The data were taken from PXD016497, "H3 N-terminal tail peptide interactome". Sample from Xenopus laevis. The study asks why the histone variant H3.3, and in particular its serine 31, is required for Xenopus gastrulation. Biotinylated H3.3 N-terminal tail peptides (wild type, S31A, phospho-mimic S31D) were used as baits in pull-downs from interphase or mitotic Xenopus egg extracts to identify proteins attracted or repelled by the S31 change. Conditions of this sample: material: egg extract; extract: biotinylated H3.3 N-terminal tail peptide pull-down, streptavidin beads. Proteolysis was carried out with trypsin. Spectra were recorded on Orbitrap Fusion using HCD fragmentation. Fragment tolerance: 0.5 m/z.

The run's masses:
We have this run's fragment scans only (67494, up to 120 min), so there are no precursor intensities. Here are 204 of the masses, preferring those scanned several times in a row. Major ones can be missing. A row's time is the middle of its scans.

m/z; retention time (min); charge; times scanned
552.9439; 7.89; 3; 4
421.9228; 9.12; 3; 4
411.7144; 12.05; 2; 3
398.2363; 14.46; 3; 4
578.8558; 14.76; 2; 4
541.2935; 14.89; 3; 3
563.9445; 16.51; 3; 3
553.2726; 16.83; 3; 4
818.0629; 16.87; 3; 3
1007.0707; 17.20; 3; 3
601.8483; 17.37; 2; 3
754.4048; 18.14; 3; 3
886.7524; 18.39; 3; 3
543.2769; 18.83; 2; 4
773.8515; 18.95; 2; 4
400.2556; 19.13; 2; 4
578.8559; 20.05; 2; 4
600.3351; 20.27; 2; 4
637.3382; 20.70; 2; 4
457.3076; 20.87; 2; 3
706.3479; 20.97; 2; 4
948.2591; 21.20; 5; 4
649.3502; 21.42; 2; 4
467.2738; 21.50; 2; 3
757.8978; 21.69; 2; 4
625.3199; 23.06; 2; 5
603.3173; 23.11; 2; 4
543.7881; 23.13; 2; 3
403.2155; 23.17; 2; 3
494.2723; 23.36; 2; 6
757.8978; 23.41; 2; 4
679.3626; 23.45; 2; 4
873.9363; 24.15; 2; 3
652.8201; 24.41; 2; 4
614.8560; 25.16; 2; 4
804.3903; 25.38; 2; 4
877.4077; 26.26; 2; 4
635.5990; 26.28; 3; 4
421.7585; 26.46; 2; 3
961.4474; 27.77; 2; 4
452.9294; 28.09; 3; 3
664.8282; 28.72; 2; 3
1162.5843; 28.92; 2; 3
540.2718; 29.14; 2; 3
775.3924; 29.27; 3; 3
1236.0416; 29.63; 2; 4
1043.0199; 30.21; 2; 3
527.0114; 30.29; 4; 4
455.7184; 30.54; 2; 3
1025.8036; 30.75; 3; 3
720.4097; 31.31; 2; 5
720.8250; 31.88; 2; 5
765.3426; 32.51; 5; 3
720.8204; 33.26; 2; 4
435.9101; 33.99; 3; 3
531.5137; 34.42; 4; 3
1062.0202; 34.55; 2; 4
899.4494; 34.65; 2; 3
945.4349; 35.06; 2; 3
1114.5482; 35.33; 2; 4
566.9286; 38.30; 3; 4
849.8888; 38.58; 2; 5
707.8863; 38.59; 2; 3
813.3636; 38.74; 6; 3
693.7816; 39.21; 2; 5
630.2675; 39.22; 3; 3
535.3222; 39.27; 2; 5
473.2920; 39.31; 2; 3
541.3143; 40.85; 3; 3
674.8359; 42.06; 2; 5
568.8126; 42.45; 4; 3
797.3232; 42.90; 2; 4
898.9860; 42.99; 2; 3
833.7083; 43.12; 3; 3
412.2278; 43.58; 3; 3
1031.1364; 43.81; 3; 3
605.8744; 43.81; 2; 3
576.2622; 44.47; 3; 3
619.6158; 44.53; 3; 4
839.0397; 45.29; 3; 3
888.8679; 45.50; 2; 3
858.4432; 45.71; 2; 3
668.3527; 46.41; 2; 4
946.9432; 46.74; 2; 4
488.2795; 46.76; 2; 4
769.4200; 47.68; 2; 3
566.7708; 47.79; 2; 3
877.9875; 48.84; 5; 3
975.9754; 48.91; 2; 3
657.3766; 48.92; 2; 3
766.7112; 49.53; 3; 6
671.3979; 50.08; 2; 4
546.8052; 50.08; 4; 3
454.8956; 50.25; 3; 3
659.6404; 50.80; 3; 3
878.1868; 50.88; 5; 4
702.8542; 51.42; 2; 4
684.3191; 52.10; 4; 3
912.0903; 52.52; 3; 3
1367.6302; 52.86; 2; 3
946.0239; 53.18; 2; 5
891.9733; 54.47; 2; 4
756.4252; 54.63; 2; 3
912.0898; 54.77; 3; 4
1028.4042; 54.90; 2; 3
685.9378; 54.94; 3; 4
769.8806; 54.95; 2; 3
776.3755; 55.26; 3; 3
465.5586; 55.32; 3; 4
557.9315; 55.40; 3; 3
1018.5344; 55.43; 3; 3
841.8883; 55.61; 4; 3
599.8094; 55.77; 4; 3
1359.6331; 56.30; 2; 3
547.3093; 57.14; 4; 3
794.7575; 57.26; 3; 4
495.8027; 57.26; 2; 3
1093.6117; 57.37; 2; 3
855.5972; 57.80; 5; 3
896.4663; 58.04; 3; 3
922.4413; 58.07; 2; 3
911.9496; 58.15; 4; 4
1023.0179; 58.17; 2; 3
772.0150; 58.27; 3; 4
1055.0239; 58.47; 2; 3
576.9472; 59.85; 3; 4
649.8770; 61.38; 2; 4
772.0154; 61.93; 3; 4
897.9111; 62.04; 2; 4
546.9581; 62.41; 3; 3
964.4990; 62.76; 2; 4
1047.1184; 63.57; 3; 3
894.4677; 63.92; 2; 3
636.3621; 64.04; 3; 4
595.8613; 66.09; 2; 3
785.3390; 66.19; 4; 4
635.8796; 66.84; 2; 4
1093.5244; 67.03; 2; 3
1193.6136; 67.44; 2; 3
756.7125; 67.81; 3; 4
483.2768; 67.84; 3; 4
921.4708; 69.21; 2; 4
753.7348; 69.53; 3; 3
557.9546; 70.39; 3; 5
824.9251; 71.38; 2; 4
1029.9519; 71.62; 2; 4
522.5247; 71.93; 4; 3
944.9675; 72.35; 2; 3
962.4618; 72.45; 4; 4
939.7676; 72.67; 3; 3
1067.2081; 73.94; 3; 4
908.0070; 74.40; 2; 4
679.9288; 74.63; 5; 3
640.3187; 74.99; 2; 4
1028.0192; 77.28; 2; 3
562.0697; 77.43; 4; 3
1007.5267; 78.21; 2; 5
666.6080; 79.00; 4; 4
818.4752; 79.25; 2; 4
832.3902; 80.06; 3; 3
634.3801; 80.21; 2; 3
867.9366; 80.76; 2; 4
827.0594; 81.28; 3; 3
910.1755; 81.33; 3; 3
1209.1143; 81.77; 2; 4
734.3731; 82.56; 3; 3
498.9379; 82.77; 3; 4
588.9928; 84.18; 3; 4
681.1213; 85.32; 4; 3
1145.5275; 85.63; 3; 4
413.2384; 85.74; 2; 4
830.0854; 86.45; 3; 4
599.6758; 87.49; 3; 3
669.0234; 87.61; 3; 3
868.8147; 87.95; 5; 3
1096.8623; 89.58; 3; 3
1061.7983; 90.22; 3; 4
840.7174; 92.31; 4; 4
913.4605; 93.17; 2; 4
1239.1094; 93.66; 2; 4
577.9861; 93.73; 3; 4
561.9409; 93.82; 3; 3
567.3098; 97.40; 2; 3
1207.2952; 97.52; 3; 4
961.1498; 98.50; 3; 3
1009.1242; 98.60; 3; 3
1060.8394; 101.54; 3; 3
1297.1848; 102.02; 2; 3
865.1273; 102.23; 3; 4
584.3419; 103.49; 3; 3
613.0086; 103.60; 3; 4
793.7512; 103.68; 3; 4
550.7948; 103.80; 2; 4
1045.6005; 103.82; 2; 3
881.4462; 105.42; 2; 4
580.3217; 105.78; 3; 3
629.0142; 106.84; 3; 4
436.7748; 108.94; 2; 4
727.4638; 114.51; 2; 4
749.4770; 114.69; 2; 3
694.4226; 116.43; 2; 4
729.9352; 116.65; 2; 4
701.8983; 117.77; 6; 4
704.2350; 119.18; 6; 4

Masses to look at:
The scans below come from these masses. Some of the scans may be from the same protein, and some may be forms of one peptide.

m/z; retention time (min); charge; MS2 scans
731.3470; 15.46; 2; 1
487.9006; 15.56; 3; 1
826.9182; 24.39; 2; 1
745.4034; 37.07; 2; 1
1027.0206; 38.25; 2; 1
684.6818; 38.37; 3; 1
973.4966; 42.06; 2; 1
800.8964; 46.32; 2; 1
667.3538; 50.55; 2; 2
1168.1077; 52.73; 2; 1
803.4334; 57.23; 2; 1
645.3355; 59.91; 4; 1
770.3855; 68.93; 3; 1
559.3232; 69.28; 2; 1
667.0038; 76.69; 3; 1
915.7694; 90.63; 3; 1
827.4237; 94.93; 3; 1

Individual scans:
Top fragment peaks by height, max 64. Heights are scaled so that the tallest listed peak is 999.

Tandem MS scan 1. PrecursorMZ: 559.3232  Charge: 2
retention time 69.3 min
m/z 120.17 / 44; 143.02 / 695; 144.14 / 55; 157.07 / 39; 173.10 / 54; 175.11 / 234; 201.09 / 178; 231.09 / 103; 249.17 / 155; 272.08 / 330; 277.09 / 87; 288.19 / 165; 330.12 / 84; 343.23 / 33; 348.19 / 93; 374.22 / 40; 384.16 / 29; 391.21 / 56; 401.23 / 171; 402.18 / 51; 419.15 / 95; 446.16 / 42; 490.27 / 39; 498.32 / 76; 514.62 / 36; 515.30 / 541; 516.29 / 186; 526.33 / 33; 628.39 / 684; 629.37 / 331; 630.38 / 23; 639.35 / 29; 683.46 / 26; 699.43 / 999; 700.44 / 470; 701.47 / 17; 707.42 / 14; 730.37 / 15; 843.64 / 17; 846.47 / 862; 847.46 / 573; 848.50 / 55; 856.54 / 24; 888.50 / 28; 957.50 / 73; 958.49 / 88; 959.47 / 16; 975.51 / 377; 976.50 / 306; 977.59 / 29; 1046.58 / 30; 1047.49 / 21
Peak identities: 175.11 is y(1) +R | 288.19 is y(2) +L | 401.23 is y(3) +I | 515.30 is y(4) +N | 628.39 is y(5) +L | 699.43 is y(6) +A | 846.47 is y(7) +F | 975.51 is y(8) +E | 1046.58 is y(9) +A | 143.02 is b(2) +AA | 272.08 is b(3) +E | 419.15 is b(4) +F | 490.27 is b(5) +A | 157.07 is y(1)-H2O | 384.16 is y(3)-NH3 | 498.32 is y(4)-NH3 | 957.50 is y(8)-H2O | 958.49 is y(8)-NH3 | 391.21 is a(4) | 120.17 is imm. F | 402.18 is y(3)+i | 516.29 is y(4)+i | 629.37 is y(5)+i | 700.44 is y(6)+i | 847.46 is y(7)+i | 959.47 is y(8)-NH3+i | 1047.49 is y(9)+i
Proposed peptide: AAEFALNILR
Confidence: 99%

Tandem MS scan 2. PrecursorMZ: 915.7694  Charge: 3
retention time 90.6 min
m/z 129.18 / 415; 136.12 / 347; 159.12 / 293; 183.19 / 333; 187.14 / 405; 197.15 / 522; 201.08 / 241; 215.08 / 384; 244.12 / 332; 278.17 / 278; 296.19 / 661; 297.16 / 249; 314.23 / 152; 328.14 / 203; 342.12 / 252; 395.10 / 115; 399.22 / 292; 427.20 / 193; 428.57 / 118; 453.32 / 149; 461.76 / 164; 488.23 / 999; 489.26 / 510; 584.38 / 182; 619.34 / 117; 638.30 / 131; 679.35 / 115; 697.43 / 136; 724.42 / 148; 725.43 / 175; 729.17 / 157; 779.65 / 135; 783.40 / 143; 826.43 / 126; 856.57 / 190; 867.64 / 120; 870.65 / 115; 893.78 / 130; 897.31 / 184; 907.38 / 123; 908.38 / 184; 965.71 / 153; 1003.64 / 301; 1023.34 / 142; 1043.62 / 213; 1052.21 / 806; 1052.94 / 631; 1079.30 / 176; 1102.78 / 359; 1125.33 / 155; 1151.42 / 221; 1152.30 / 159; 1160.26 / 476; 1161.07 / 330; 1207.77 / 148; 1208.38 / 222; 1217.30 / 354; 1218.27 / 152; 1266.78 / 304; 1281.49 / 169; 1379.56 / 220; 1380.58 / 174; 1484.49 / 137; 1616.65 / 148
Peak identities: 278.17 is y(2) +MK | 488.23 is y(4) +PI | 619.34 is y(5) +M | 908.38 is y(7) +CW | 1151.42 is y(9) +EN | 1379.56 is y(11) +NN | 1003.64 is y(17)²⁺ | 1052.21 is y(18)²⁺ +P | 1102.78 is y(19)²⁺ +T | 1160.26 is y(20)²⁺ +D | 215.08 is b(2) +LT | 314.23 is b(3) +V | 427.20 is b(4) +I | 129.18 is y(1)-H2O | 197.15 is b(2)-H2O | 296.19 is b(3)-H2O | 187.14 is a(2) | 399.22 is a(4) or b(8)²⁺ | 159.12 is imm. W | 1152.30 is y(9)+i | 1380.58 is y(11)+i
Proposed peptide: LTVIDTPGFGDHINNENCWMPIMK
Confidence: 99%

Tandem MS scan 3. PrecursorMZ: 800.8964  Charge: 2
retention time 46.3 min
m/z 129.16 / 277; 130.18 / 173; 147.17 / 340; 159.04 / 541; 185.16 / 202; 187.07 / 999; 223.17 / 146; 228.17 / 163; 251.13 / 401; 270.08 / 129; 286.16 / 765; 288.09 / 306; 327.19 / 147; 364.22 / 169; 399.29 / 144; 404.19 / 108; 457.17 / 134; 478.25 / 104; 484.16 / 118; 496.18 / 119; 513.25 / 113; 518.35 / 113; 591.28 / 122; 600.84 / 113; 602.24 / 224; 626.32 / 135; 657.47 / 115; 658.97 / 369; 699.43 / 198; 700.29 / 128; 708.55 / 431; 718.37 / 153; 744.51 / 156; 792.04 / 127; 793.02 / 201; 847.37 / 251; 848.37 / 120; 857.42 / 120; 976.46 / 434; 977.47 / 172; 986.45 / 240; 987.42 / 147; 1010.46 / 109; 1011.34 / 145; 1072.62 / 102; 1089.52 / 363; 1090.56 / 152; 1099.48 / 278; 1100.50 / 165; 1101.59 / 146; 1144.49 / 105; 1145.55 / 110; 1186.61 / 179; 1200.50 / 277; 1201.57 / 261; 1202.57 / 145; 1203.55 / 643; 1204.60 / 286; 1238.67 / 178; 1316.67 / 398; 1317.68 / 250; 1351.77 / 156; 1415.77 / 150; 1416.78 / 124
Peak identities: 147.17 is y(1) +K | 457.17 is y(3) +YF | 857.42 is y(6) +ERD | 986.45 is y(7) +E | 1099.48 is y(8) +L | 1200.50 is y(9) +T | 600.84 is y(9)²⁺ | 657.47 is y(10)²⁺ +L | 187.07 is b(2) +AD | 288.09 is b(3) +T | 744.51 is b(7) | 1144.49 is b(10) +ERD | 129.16 is y(1)-H2O | 270.08 is b(3)-H2O | 484.16 is b(5)-H2O | 159.04 is a(2) | 792.04 is parent-H2O²⁺ | 987.42 is y(7)+i | 1100.50 is y(8)+i | 1201.57 is y(9)+i
Proposed peptide: ADTLTLEERDYFK
Confidence: 99%

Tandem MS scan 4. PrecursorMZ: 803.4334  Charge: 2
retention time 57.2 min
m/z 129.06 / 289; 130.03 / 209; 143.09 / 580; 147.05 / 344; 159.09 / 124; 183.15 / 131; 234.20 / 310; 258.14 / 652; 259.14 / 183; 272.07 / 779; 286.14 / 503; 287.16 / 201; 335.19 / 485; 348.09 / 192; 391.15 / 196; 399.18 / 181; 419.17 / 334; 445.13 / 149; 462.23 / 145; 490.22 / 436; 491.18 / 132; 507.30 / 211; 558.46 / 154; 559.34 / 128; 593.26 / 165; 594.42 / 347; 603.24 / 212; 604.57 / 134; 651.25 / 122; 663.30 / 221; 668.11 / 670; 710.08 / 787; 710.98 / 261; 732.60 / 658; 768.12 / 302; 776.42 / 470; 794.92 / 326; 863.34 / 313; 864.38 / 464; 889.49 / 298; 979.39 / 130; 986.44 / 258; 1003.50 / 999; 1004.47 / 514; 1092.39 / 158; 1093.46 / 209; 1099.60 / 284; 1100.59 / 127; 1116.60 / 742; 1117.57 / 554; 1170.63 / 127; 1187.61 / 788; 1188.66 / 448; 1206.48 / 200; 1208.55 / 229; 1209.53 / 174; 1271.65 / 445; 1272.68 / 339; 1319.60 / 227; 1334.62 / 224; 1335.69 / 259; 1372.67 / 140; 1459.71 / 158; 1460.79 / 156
Compared with scan 1, the neutral mass is about 488.22 Da heavier. The peaks in common include scan 1's b(2), b(3), b(4) and b(5). Shifted by that mass: that scan's y(1) to 663.30 (y(6) here), y(2) to 776.42 (y(7) here), y(3) to 889.49 (y(8) here), y(4) to 1003.50 (y(9) here), y(5) to 1116.60 (y(10) here).
Peak identities: 147.05 is y(1) +K | 234.20 is y(2) +S | 335.19 is y(3) +T | 507.30 is y(5) +GD | 663.30 is y(6) +R | 776.42 is y(7) +L | 889.49 is y(8) +I | 1003.50 is y(9) +N | 1116.60 is y(10) +L | 1187.61 is y(11) +A | 594.42 is y(11)²⁺ | 1334.62 is y(12) +F | 668.11 is y(12)²⁺ | 732.60 is y(13)²⁺ +E | 768.12 is y(14)²⁺ +A | 143.09 is b(2) +AA | 272.07 is b(3) +E | 419.17 is b(4) +F | 490.22 is b(5) +A | 603.24 is b(6) +L | 1099.60 is b(10) | 1271.65 is b(12) +GD | 1372.67 is b(13) +T | 1459.71 is b(14) +S | 129.06 is y(1)-H2O | 986.44 is y(9)-NH3 | 1170.63 is y(11)-NH3 | 391.15 is a(4) | 462.23 is a(5) | 491.18 is b(5)+i | 1004.47 is y(9)+i | 1100.59 is b(10)+i | 1117.57 is y(10)+i | 1188.66 is y(11)+i | 1272.68 is b(12)+i | 1460.79 is b(14)+i
Proposed peptide: AAEFALNILRGDTSK
Confidence: 99%

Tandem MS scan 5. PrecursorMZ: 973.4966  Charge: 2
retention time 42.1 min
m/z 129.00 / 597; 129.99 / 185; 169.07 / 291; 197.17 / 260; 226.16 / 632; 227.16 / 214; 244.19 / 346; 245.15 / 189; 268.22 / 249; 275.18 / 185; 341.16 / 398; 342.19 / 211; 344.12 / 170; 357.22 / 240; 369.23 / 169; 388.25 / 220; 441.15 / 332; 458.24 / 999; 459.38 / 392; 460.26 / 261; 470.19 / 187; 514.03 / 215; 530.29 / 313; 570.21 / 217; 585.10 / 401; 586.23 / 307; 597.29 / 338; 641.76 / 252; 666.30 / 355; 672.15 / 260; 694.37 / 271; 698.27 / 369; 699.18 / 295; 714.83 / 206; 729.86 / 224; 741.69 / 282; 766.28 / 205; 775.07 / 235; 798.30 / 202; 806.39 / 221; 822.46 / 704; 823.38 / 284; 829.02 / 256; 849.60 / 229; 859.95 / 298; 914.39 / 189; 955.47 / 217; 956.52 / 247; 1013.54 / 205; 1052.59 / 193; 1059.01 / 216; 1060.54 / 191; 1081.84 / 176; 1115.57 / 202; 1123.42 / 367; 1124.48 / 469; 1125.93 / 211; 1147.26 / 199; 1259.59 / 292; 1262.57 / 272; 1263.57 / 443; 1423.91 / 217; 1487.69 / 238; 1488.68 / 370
Peak identities: nothing assigned
Proposed peptide: none found

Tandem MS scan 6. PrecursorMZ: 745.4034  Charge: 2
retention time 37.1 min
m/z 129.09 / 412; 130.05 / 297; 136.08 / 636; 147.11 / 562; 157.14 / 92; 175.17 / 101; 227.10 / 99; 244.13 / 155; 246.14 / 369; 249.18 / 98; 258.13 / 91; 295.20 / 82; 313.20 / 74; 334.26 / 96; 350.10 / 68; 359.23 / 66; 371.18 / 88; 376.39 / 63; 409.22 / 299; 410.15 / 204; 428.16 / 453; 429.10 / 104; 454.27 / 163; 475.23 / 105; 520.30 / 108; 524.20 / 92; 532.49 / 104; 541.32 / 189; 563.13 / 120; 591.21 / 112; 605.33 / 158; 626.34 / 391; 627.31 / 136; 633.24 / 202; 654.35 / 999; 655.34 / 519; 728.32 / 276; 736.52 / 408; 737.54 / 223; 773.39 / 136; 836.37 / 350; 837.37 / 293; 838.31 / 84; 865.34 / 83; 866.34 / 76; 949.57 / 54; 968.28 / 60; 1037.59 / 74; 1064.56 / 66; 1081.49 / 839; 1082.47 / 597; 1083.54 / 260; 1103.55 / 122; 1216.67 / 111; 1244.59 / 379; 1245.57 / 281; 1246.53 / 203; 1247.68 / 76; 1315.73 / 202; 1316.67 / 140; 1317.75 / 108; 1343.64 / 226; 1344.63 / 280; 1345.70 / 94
Peak identities: 147.11 is y(1) +K | 246.14 is y(2) +V | 409.22 is y(3) +Y | 836.37 is y(7) | 244.13 is b(2) +RS | 454.27 is b(4) +PL | 541.32 is b(5) +S | 654.35 is b(6) +I | 376.39 is b(7)²⁺ +P | 865.34 is b(8) +N | 1081.49 is b(10) +TD | 1244.59 is b(11) +Y | 1343.64 is b(12) +V | 227.10 is b(2)-NH3 | 1064.56 is b(10)-NH3 | 129.09 is a(1) | 313.20 is a(3) | 524.20 is y(4) or b(5)-NH3 | 1315.73 is y(12)-H2O or a(12) | 736.52 is parent-H2O²⁺ | 136.08 is imm. Y | 655.34 is b(6)+i | 1082.47 is b(10)+i | 1245.57 is b(11)+i
Proposed peptide: RSPLSIPNTDYVK
Confidence: 99%

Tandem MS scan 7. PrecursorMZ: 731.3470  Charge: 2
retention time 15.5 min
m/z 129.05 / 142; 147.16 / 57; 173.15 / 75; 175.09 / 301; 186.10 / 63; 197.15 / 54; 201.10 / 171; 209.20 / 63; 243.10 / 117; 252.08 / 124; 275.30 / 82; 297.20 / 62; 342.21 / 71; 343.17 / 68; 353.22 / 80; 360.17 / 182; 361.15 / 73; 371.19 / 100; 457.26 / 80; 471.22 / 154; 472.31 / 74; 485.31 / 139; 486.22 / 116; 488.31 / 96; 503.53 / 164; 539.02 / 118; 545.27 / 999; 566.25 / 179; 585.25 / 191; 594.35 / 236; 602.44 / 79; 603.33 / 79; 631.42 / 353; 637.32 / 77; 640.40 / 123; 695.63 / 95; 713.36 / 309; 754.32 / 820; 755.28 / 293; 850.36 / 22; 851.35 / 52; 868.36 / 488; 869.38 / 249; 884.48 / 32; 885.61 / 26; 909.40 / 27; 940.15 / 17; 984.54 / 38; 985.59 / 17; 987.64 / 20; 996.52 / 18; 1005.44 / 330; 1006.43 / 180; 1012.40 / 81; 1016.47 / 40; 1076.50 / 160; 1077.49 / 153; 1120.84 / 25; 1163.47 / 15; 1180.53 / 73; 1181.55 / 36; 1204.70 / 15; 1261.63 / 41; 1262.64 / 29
Peak identities: 175.09 is y(1) +R | 754.32 is y(6) | 868.36 is y(7) +N | 1005.44 is y(8) +H | 503.53 is y(8)²⁺ | 1076.50 is y(9) +A | 539.02 is y(9)²⁺ | 1261.63 is y(11) +GQ | 631.42 is y(11)²⁺ | 201.10 is b(2) +AE | 457.26 is b(5) +GQA | 850.36 is y(7)-H2O | 851.35 is y(7)-NH3 | 173.15 is a(2) | 566.25 is a(6) | 755.28 is y(6)+i | 869.38 is y(7)+i | 1006.43 is y(8)+i | 1262.64 is y(11)+i
Proposed peptide: AEGQAHNPSFTFR
Confidence: 99%

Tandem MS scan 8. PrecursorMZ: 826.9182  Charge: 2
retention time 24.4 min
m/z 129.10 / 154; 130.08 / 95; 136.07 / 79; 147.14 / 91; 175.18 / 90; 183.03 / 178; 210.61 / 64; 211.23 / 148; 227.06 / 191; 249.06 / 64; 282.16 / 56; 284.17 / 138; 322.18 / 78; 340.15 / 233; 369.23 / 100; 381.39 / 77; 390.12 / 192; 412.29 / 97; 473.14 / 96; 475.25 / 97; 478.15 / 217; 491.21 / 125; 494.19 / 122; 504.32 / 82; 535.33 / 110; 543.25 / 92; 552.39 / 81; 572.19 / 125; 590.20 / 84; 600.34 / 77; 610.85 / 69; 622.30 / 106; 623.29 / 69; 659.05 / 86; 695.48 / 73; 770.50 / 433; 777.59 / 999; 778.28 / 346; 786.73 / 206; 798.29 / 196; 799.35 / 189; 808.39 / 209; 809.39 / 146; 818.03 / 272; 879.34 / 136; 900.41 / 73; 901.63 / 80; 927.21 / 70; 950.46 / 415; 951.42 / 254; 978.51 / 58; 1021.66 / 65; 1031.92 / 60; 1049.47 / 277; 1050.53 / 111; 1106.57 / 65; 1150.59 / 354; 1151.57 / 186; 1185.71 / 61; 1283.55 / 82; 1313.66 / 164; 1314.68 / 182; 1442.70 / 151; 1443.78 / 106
Peak identities: 147.14 is y(1) +K | 284.17 is y(2) +H | 381.39 is y(3) +P | 478.15 is y(4) +P | 535.33 is y(5) +G | 622.30 is y(6) +S | 879.34 is y(8) +QE | 950.46 is y(9) +A | 1049.47 is y(10) +V | 1150.59 is y(11) +T | 1313.66 is y(12) +Y | 1442.70 is y(13) +E | 770.50 is y(14)²⁺ +P | 211.23 is b(2) +LP | 340.15 is b(3) +E | 129.10 is y(1)-H2O | 322.18 is b(3)-H2O | 183.03 is a(2) | 475.25 is a(4) | 818.03 is parent-H2O²⁺ | 136.07 is imm. Y | 951.42 is y(9)+i | 1050.53 is y(10)+i | 1151.57 is y(11)+i | 1443.78 is y(13)+i
Proposed peptide: LPEYTVAQESGPPHK
Confidence: 99%

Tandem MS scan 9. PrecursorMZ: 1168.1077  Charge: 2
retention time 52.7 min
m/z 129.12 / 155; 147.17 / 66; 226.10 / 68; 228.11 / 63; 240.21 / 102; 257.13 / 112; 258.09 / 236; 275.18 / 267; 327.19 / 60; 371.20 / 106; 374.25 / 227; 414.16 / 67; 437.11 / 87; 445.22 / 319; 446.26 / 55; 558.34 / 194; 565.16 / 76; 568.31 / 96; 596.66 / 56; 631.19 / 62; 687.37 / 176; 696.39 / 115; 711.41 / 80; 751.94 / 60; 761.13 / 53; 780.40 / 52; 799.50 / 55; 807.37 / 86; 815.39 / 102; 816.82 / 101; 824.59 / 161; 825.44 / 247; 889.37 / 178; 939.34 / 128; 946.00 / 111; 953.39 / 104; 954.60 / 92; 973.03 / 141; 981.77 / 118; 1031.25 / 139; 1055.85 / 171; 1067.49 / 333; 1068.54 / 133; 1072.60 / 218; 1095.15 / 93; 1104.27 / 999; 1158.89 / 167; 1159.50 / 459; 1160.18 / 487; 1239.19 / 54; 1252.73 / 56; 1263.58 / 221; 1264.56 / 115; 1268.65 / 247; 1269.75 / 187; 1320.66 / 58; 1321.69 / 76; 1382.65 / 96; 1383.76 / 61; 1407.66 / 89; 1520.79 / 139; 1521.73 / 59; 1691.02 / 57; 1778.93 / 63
Peak identities: 147.17 is y(1) +K | 275.18 is y(2) +Q | 374.25 is y(3) +V | 445.22 is y(4) +A | 558.34 is y(5) +L | 687.37 is y(6) +E | 815.39 is y(7) +Q | 1072.60 is y(10) +GSL | 1268.65 is y(12) +PV | 1382.65 is y(13) +N | 1055.85 is y(19)²⁺ | 1104.27 is y(20)²⁺ +P | 226.10 is b(2) +KP | 437.11 is b(4) +PN | 565.16 is b(5) +Q | 696.39 is b(6) +M | 953.39 is b(8) +QE | 1067.49 is b(9) +N | 1263.58 is b(11) +PV | 1320.66 is b(12) +G | 1407.66 is b(13) +S | 1520.79 is b(14) +L | 889.37 is b(16)²⁺ +QE | 946.00 is b(17)²⁺ +L | 981.77 is b(18)²⁺ +A | 1031.25 is b(19)²⁺ +V | 129.12 is y(1)-H2O | 257.13 is y(2)-H2O | 258.09 is y(2)-NH3 | 807.37 is b(7)-NH3 | 751.94 is b(14)-H2O²⁺ | 1095.15 is b(20)²⁺ or y(20)-H2O²⁺ | 1159.50 is parent-H2O²⁺ | 446.26 is y(4)+i | 1068.54 is b(9)+i | 1264.56 is b(11)+i | 1269.75 is y(12)+i | 1383.76 is y(13)+i | 1521.73 is b(14)+i
Proposed peptide: KPPNQMQENPVGSLQELAVQK
Confidence: 99%

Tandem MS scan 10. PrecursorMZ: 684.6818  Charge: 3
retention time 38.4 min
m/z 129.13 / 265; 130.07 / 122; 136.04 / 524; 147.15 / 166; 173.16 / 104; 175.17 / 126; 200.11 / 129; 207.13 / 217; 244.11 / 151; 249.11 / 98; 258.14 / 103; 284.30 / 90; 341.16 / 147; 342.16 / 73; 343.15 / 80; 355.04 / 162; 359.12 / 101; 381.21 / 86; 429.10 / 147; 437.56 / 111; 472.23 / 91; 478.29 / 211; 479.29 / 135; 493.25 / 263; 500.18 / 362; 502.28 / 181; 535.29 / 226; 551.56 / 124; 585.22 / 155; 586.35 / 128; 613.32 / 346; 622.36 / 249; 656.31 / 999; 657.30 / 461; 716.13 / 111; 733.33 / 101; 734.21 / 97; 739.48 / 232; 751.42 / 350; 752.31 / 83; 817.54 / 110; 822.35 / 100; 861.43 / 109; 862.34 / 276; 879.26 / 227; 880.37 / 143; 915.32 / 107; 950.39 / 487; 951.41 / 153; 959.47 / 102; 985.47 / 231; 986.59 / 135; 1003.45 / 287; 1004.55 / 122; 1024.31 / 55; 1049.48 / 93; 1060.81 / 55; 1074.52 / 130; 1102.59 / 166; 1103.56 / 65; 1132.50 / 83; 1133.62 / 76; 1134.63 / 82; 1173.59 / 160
Against scan 8, this peptide measures about 399.20 Da heavier. Shared peaks include that scan's y(1), y(2), y(3), y(4), y(5), y(6), y(9) and y(10). Moved by the same mass: that scan's b(3) to 739.48 (b(6) here).
Peak identities: 147.15 is y(1) +K | 284.30 is y(2) +H | 381.21 is y(3) +P | 478.29 is y(4) +P | 535.29 is y(5) +G | 622.36 is y(6) +S | 751.42 is y(7) +E | 950.39 is y(9) +AQ | 1049.48 is y(10) +V | 244.11 is b(2) +GW | 739.48 is b(6) | 1003.45 is b(8) +YT | 502.28 is b(8)²⁺ | 1102.59 is b(9) +V | 1173.59 is b(10) +A | 716.13 is b(12)²⁺ +QE | 129.13 is y(1)-H2O | 733.33 is y(7)-H2O | 861.43 is y(8)-H2O | 985.47 is b(8)-H2O | 136.04 is imm. Y | 752.31 is y(7)+i | 951.41 is y(9)+i | 986.59 is b(8)-H2O+i | 1004.55 is b(8)+i | 1103.56 is b(9)+i
Proposed peptide: GWRLPEYTVAQESGPPHK
Confidence: 99%

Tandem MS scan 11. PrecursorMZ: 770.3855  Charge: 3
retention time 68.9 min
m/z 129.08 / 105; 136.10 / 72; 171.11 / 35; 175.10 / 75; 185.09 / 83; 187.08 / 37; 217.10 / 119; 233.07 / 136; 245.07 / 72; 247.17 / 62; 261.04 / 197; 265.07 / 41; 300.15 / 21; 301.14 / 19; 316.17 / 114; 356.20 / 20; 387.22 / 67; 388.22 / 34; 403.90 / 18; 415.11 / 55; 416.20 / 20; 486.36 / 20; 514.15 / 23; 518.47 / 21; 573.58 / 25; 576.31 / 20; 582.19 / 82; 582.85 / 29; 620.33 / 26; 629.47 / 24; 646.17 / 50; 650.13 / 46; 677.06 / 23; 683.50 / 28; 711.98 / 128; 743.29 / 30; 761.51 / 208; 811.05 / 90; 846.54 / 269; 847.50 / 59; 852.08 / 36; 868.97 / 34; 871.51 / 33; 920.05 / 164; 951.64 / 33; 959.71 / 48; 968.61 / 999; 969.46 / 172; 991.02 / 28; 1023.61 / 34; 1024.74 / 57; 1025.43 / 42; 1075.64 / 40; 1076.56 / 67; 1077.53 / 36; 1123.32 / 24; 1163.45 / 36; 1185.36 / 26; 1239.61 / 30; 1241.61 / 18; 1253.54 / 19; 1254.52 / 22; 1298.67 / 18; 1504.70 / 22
Peak identities: 175.10 is y(1) +R | 743.29 is y(6) | 518.47 is y(8)²⁺ +EY | 1163.45 is y(9) +Q | 582.19 is y(9)²⁺ | 683.50 is y(11)²⁺ +SD | 711.98 is y(12)²⁺ +G | 761.51 is y(13)²⁺ +V | 811.05 is y(14)²⁺ +V | 846.54 is y(15)²⁺ +A | 920.05 is y(16)²⁺ +F | 968.61 is y(17)²⁺ +P | 646.17 is y(17)³⁺ | 261.04 is b(2) +EM | 1504.70 is y(13)-NH3 | 233.07 is a(2) | 136.10 is imm. Y
Proposed peptide: EMIPFAVVGSDQEYQINGRR
Confidence: 99%

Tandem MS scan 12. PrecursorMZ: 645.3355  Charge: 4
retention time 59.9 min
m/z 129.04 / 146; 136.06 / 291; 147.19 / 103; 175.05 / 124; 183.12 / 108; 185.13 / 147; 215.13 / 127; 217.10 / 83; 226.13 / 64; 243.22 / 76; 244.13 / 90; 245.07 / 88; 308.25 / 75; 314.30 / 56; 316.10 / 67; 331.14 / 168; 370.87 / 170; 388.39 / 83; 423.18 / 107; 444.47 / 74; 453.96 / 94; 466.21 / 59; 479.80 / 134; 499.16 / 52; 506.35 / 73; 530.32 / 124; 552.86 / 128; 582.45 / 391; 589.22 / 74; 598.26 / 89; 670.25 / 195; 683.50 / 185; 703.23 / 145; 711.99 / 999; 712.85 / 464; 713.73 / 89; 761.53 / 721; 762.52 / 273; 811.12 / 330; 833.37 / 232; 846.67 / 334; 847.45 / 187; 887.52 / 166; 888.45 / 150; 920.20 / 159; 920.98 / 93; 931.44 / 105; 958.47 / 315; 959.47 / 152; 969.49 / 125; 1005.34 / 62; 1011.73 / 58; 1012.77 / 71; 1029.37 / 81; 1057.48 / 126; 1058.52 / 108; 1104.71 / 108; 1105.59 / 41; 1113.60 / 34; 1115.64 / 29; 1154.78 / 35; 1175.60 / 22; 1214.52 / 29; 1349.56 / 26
Against scan 11, this peptide measures about 269.18 Da heavier. The peaks in common include that scan's y(1), y(9)²⁺, y(11)²⁺, y(12)²⁺, y(13)²⁺, y(14)²⁺, y(15)²⁺ and y(16)²⁺. Moved by the same mass: that scan's b(2) to 530.32 (b(4) here).
Peak identities: 175.05 is y(1) +R | 331.14 is y(2) +R | 388.39 is y(3) +G | 308.25 is y(5)²⁺ +IN | 453.96 is y(7)²⁺ +YQ | 582.45 is y(9)²⁺ +QE | 683.50 is y(11)²⁺ +SD | 711.99 is y(12)²⁺ +G | 761.53 is y(13)²⁺ +V | 811.12 is y(14)²⁺ +V | 846.67 is y(15)²⁺ +A | 920.20 is y(16)²⁺ +F | 530.32 is b(4) | 370.87 is b(6)²⁺ +IP | 887.52 is b(7) +F | 444.47 is b(7)²⁺ | 958.47 is b(8) +A | 479.80 is b(8)²⁺ | 1057.48 is b(9) +V | 314.30 is y(2)-NH3 | 1115.64 is b(20)-H2O²⁺ | 598.26 is y(5)-NH3 or b(11)-H2O²⁺ | 136.06 is imm. Y | 959.47 is b(8)+i
Proposed peptide: IREMIPFAVVGSDQEYQINGRR
Confidence: 99%

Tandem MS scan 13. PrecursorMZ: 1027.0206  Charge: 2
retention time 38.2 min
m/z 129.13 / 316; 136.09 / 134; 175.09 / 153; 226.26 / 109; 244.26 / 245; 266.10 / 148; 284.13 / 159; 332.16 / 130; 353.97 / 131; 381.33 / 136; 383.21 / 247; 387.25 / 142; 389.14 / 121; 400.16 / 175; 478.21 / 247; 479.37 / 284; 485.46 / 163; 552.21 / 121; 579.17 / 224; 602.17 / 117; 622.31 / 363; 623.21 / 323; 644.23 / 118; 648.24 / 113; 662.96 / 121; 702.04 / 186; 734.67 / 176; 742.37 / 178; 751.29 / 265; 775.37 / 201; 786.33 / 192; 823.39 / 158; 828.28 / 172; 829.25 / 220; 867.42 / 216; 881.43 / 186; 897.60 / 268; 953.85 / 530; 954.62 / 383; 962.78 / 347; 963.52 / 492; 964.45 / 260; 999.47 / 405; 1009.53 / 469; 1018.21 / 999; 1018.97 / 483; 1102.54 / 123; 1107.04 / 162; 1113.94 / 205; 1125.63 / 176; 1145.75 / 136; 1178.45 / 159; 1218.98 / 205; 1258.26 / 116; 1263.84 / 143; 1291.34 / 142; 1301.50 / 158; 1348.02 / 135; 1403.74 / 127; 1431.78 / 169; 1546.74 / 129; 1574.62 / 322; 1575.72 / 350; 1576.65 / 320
Peak identities: 284.13 is y(2) +HK | 478.21 is y(4) +PP | 622.31 is y(6) +SG | 751.29 is y(7) +E | 400.16 is b(3) +GWR | 1102.54 is b(9) | 1301.50 is b(11) +AQ | 1574.62 is b(14) +ESG | 129.13 is y(1)-H2O | 266.10 is y(2)-H2O | 383.21 is b(3)-NH3 | 1546.74 is a(14) | 136.09 is imm. Y | 1575.72 is b(14)+i
Proposed peptide: GWRLPEYTVAQESGPPHK via the M+1 peak
Confidence: 98%

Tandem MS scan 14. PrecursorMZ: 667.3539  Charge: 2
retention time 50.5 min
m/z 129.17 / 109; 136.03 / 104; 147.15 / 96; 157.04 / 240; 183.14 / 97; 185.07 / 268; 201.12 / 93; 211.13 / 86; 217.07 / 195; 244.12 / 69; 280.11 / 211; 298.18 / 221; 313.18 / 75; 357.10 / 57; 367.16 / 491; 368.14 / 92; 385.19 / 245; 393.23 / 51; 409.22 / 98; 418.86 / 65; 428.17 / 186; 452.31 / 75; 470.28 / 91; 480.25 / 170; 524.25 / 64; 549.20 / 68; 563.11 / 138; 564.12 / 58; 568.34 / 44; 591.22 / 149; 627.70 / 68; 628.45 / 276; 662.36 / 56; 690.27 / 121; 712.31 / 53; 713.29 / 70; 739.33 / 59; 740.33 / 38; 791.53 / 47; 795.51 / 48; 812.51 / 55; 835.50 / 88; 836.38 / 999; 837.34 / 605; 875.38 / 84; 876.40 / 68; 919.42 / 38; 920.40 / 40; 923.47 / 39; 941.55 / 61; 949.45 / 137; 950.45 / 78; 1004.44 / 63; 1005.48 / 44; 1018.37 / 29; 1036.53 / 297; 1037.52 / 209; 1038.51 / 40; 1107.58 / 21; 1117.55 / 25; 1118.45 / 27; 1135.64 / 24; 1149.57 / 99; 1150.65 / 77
Compared with scan 6, the neutral mass is about 156.10 Da lighter. The peaks in common include that scan's y(1), y(3) and y(7). Shifted by that mass: that scan's b(4) to 298.18 (b(3) here), b(5) to 385.19 (b(4) here).
Peak identities: 147.15 is y(1) +K | 409.22 is y(3) +YV | 524.25 is y(4) +D | 739.33 is y(6) +NT | 836.38 is y(7) +P | 418.86 is y(7)²⁺ | 949.45 is y(8) +I | 1036.53 is y(9) +S | 1149.57 is y(10) +L | 185.07 is b(2) +SP | 298.18 is b(3) +L | 385.19 is b(4) +S | 129.17 is y(1)-H2O | 280.11 is b(3)-H2O | 367.16 is b(4)-H2O | 480.25 is b(5)-H2O | 157.04 is a(2) | 357.10 is a(4) | 470.28 is a(5) | 136.03 is imm. Y | 368.14 is b(4)-H2O+i | 837.34 is y(7)+i | 950.45 is y(8)+i | 1037.52 is y(9)+i | 1150.65 is y(10)+i
Proposed peptide: SPLSIPNTDYVK
Confidence: 99%

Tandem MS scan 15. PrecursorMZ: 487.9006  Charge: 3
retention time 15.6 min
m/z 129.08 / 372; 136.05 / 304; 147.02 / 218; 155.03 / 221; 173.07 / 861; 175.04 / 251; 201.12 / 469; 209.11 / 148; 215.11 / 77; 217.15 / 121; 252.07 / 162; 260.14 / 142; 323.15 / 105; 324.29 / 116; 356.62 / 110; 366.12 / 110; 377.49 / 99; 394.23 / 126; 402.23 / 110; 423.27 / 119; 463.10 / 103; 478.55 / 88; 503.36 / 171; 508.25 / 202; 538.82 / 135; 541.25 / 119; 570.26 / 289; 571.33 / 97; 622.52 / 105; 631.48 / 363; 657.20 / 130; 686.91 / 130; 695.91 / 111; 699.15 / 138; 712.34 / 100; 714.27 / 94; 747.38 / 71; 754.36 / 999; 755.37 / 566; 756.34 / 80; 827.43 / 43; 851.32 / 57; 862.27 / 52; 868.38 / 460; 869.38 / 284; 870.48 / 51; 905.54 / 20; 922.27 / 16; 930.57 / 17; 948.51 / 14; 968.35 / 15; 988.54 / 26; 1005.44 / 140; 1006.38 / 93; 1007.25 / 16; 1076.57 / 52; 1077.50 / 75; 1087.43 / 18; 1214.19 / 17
The same neutral mass as scan 7, in a different charge state and at about the same time. Recurring here: that scan's y(1), y(6), y(7), y(8), y(8)²⁺, y(9), y(9)²⁺ and y(11)²⁺.
Peak identities: 175.04 is y(1) +R | 423.27 is y(3) +TF | 570.26 is y(4) +F | 657.20 is y(5) +S | 754.36 is y(6) +P | 377.49 is y(6)²⁺ | 868.38 is y(7) +N | 1005.44 is y(8) +H | 503.36 is y(8)²⁺ | 1076.57 is y(9) +A | 538.82 is y(9)²⁺ | 402.23 is y(10)³⁺ +Q | 631.48 is y(11)²⁺ +G | 695.91 is y(12)²⁺ +E | 201.12 is b(2) +AE | 851.32 is y(7)-NH3 | 988.54 is y(8)-NH3 | 686.91 is y(12)-H2O²⁺ | 394.23 is b(8)-H2O²⁺ | 173.07 is a(2) | 571.33 is y(4)+i | 755.37 is y(6)+i | 869.38 is y(7)+i | 1006.38 is y(8)+i
Proposed peptide: AEGQAHNPSFTFR
Confidence: 99%

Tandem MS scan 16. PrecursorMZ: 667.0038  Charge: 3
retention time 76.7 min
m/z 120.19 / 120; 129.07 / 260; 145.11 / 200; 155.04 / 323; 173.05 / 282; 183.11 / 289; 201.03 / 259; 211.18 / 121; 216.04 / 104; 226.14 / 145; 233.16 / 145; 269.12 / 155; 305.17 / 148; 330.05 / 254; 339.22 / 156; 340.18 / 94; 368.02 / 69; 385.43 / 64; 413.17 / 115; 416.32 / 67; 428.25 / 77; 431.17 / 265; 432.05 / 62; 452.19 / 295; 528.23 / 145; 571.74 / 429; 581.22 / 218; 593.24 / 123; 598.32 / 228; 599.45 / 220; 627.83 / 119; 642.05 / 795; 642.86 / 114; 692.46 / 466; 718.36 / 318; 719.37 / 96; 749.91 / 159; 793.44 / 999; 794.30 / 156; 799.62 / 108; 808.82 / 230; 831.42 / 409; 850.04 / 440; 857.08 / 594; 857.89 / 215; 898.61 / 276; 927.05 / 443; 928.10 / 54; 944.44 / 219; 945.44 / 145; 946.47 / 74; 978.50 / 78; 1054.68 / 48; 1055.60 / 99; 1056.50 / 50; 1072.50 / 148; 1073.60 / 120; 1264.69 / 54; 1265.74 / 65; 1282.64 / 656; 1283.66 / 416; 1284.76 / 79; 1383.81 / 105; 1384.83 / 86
Peak identities: 305.17 is y(3) +GTK | 452.19 is y(4) +F | 581.22 is y(5) +E | 718.36 is y(6) +H | 831.42 is y(7) +L | 416.32 is y(7)²⁺ | 944.44 is y(8) +L | 1072.50 is y(9) +Q | 593.24 is y(10)²⁺ +I | 1282.64 is y(11) +P | 642.05 is y(11)²⁺ | 428.25 is y(11)³⁺ | 1383.81 is y(12) +T | 692.46 is y(12)²⁺ | 808.82 is y(14)²⁺ +CE | 857.08 is y(15)²⁺ +P | 571.74 is y(15)³⁺ | 173.05 is b(2) +AT | 927.05 is b(17)²⁺ | 129.07 is y(1)-H2O | 1264.69 is y(11)-H2O | 1265.74 is y(11)-NH3 | 155.04 is b(2)-H2O | 269.12 is b(3)-H2O | 145.11 is a(2) | 719.37 is y(6)+i | 945.44 is y(8)+i | 1073.60 is y(9)+i | 1283.66 is y(11)+i | 1384.83 is y(12)+i
Proposed peptide: ATNPCETPIQLLHEFGTK
Confidence: 99%

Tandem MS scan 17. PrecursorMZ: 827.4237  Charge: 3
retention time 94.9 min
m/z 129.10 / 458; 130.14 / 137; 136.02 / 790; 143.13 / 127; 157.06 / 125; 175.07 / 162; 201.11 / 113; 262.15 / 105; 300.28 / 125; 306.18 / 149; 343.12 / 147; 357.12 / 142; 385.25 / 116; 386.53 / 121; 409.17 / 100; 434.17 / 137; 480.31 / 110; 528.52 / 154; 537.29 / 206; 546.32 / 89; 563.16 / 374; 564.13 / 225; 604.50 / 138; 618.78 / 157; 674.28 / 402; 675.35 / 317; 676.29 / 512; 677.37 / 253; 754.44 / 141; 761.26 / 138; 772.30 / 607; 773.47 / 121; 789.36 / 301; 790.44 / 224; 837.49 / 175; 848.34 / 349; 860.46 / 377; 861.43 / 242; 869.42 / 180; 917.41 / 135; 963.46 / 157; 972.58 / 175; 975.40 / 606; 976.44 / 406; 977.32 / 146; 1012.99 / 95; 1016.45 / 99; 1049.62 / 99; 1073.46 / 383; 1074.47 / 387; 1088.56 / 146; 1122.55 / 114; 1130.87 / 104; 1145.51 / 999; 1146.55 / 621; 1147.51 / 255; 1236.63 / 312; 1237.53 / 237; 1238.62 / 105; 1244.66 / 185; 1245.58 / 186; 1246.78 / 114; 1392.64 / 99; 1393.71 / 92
Peak identities: 175.07 is y(1) +R | 306.18 is y(2) +M | 434.17 is y(3) +Q | 563.16 is y(4) +E | 676.29 is y(5) +L | 789.36 is y(6) +I | 860.46 is y(7) +A | 975.40 is y(8) +D | 1088.56 is y(9) +I | 1145.51 is y(10) +G | 1244.66 is y(11) +V | 157.06 is b(2) +GV | 343.12 is b(4) +GE | 869.42 is b(9) | 1016.45 is b(10) +F | 1073.46 is b(11) +G | 537.29 is b(11)²⁺ | 1236.63 is b(12) +Y | 618.78 is b(12)²⁺ | 1392.64 is b(14) +VG | 772.30 is y(6)-NH3 | 837.49 is b(17)-H2O²⁺ | 129.10 is a(2) | 136.02 is imm. Y | 677.37 is y(5)+i | 773.47 is y(6)-NH3+i | 861.43 is y(7)+i | 976.44 is y(8)+i | 1146.55 is y(10)+i | 1237.53 is b(12)+i | 1393.71 is b(14)+i
Proposed peptide: GVGEKPATEFGYVGIDAILEQMR
Confidence: 99%

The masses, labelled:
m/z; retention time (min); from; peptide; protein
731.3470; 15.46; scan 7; AEGQAHNPSFTFR; prkra-a (or a close relative)
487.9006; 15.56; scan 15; AEGQAHNPSFTFR; prkra-a (or a close relative)
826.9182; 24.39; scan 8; LPEYTVAQESGPPHK; prkra-a (or a close relative)
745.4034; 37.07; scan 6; RSPLSIPNTDYVK; prkra-a (or a close relative)
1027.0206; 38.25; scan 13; GWRLPEYTVAQESGPPHK via the M+1 peak; prkra-a (or a close relative)
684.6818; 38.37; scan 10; GWRLPEYTVAQESGPPHK; prkra-a (or a close relative)
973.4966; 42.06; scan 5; unassigned; -
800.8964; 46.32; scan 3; ADTLTLEERDYFK; septin9.L
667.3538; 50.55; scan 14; SPLSIPNTDYVK; prkra-a (or a close relative)
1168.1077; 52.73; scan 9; KPPNQMQENPVGSLQELAVQK; prkra-a (or a close relative)
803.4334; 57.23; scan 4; AAEFALNILRGDTSK; prkra-a (or a close relative)
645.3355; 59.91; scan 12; IREMIPFAVVGSDQEYQINGRR; septin9.L
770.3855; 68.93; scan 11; EMIPFAVVGSDQEYQINGRR; septin9.L
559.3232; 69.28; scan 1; AAEFALNILR; prkra-a (or a close relative)
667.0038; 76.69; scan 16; ATNPCETPIQLLHEFGTK; prkra-a (or a close relative)
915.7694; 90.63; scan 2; LTVIDTPGFGDHINNENCWMPIMK; septin9.L
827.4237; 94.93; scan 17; GVGEKPATEFGYVGIDAILEQMR; septin9.L

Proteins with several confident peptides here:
- Scans 1, 4, 6, 7, 8, 9, 10, 13, 14, 15 and 16: 9 peptides of Interferon-inducible double-stranded RNA-dependent protein kinase activator A homolog A (prkra-a, Q7ZYA5). These scans cover residues 25-42, 54-66, 88-102, 115-153 and 227-239 of its 309 residues. Each could also come from a close relative.
- Scans 2, 3, 11, 12 and 17: 5 peptides of Septin-9 isoform X1 (septin9.L, A0A1L8EUK6). These scans cover residues 258-280, 349-372, 437-449 and 482-503 of its 576 residues.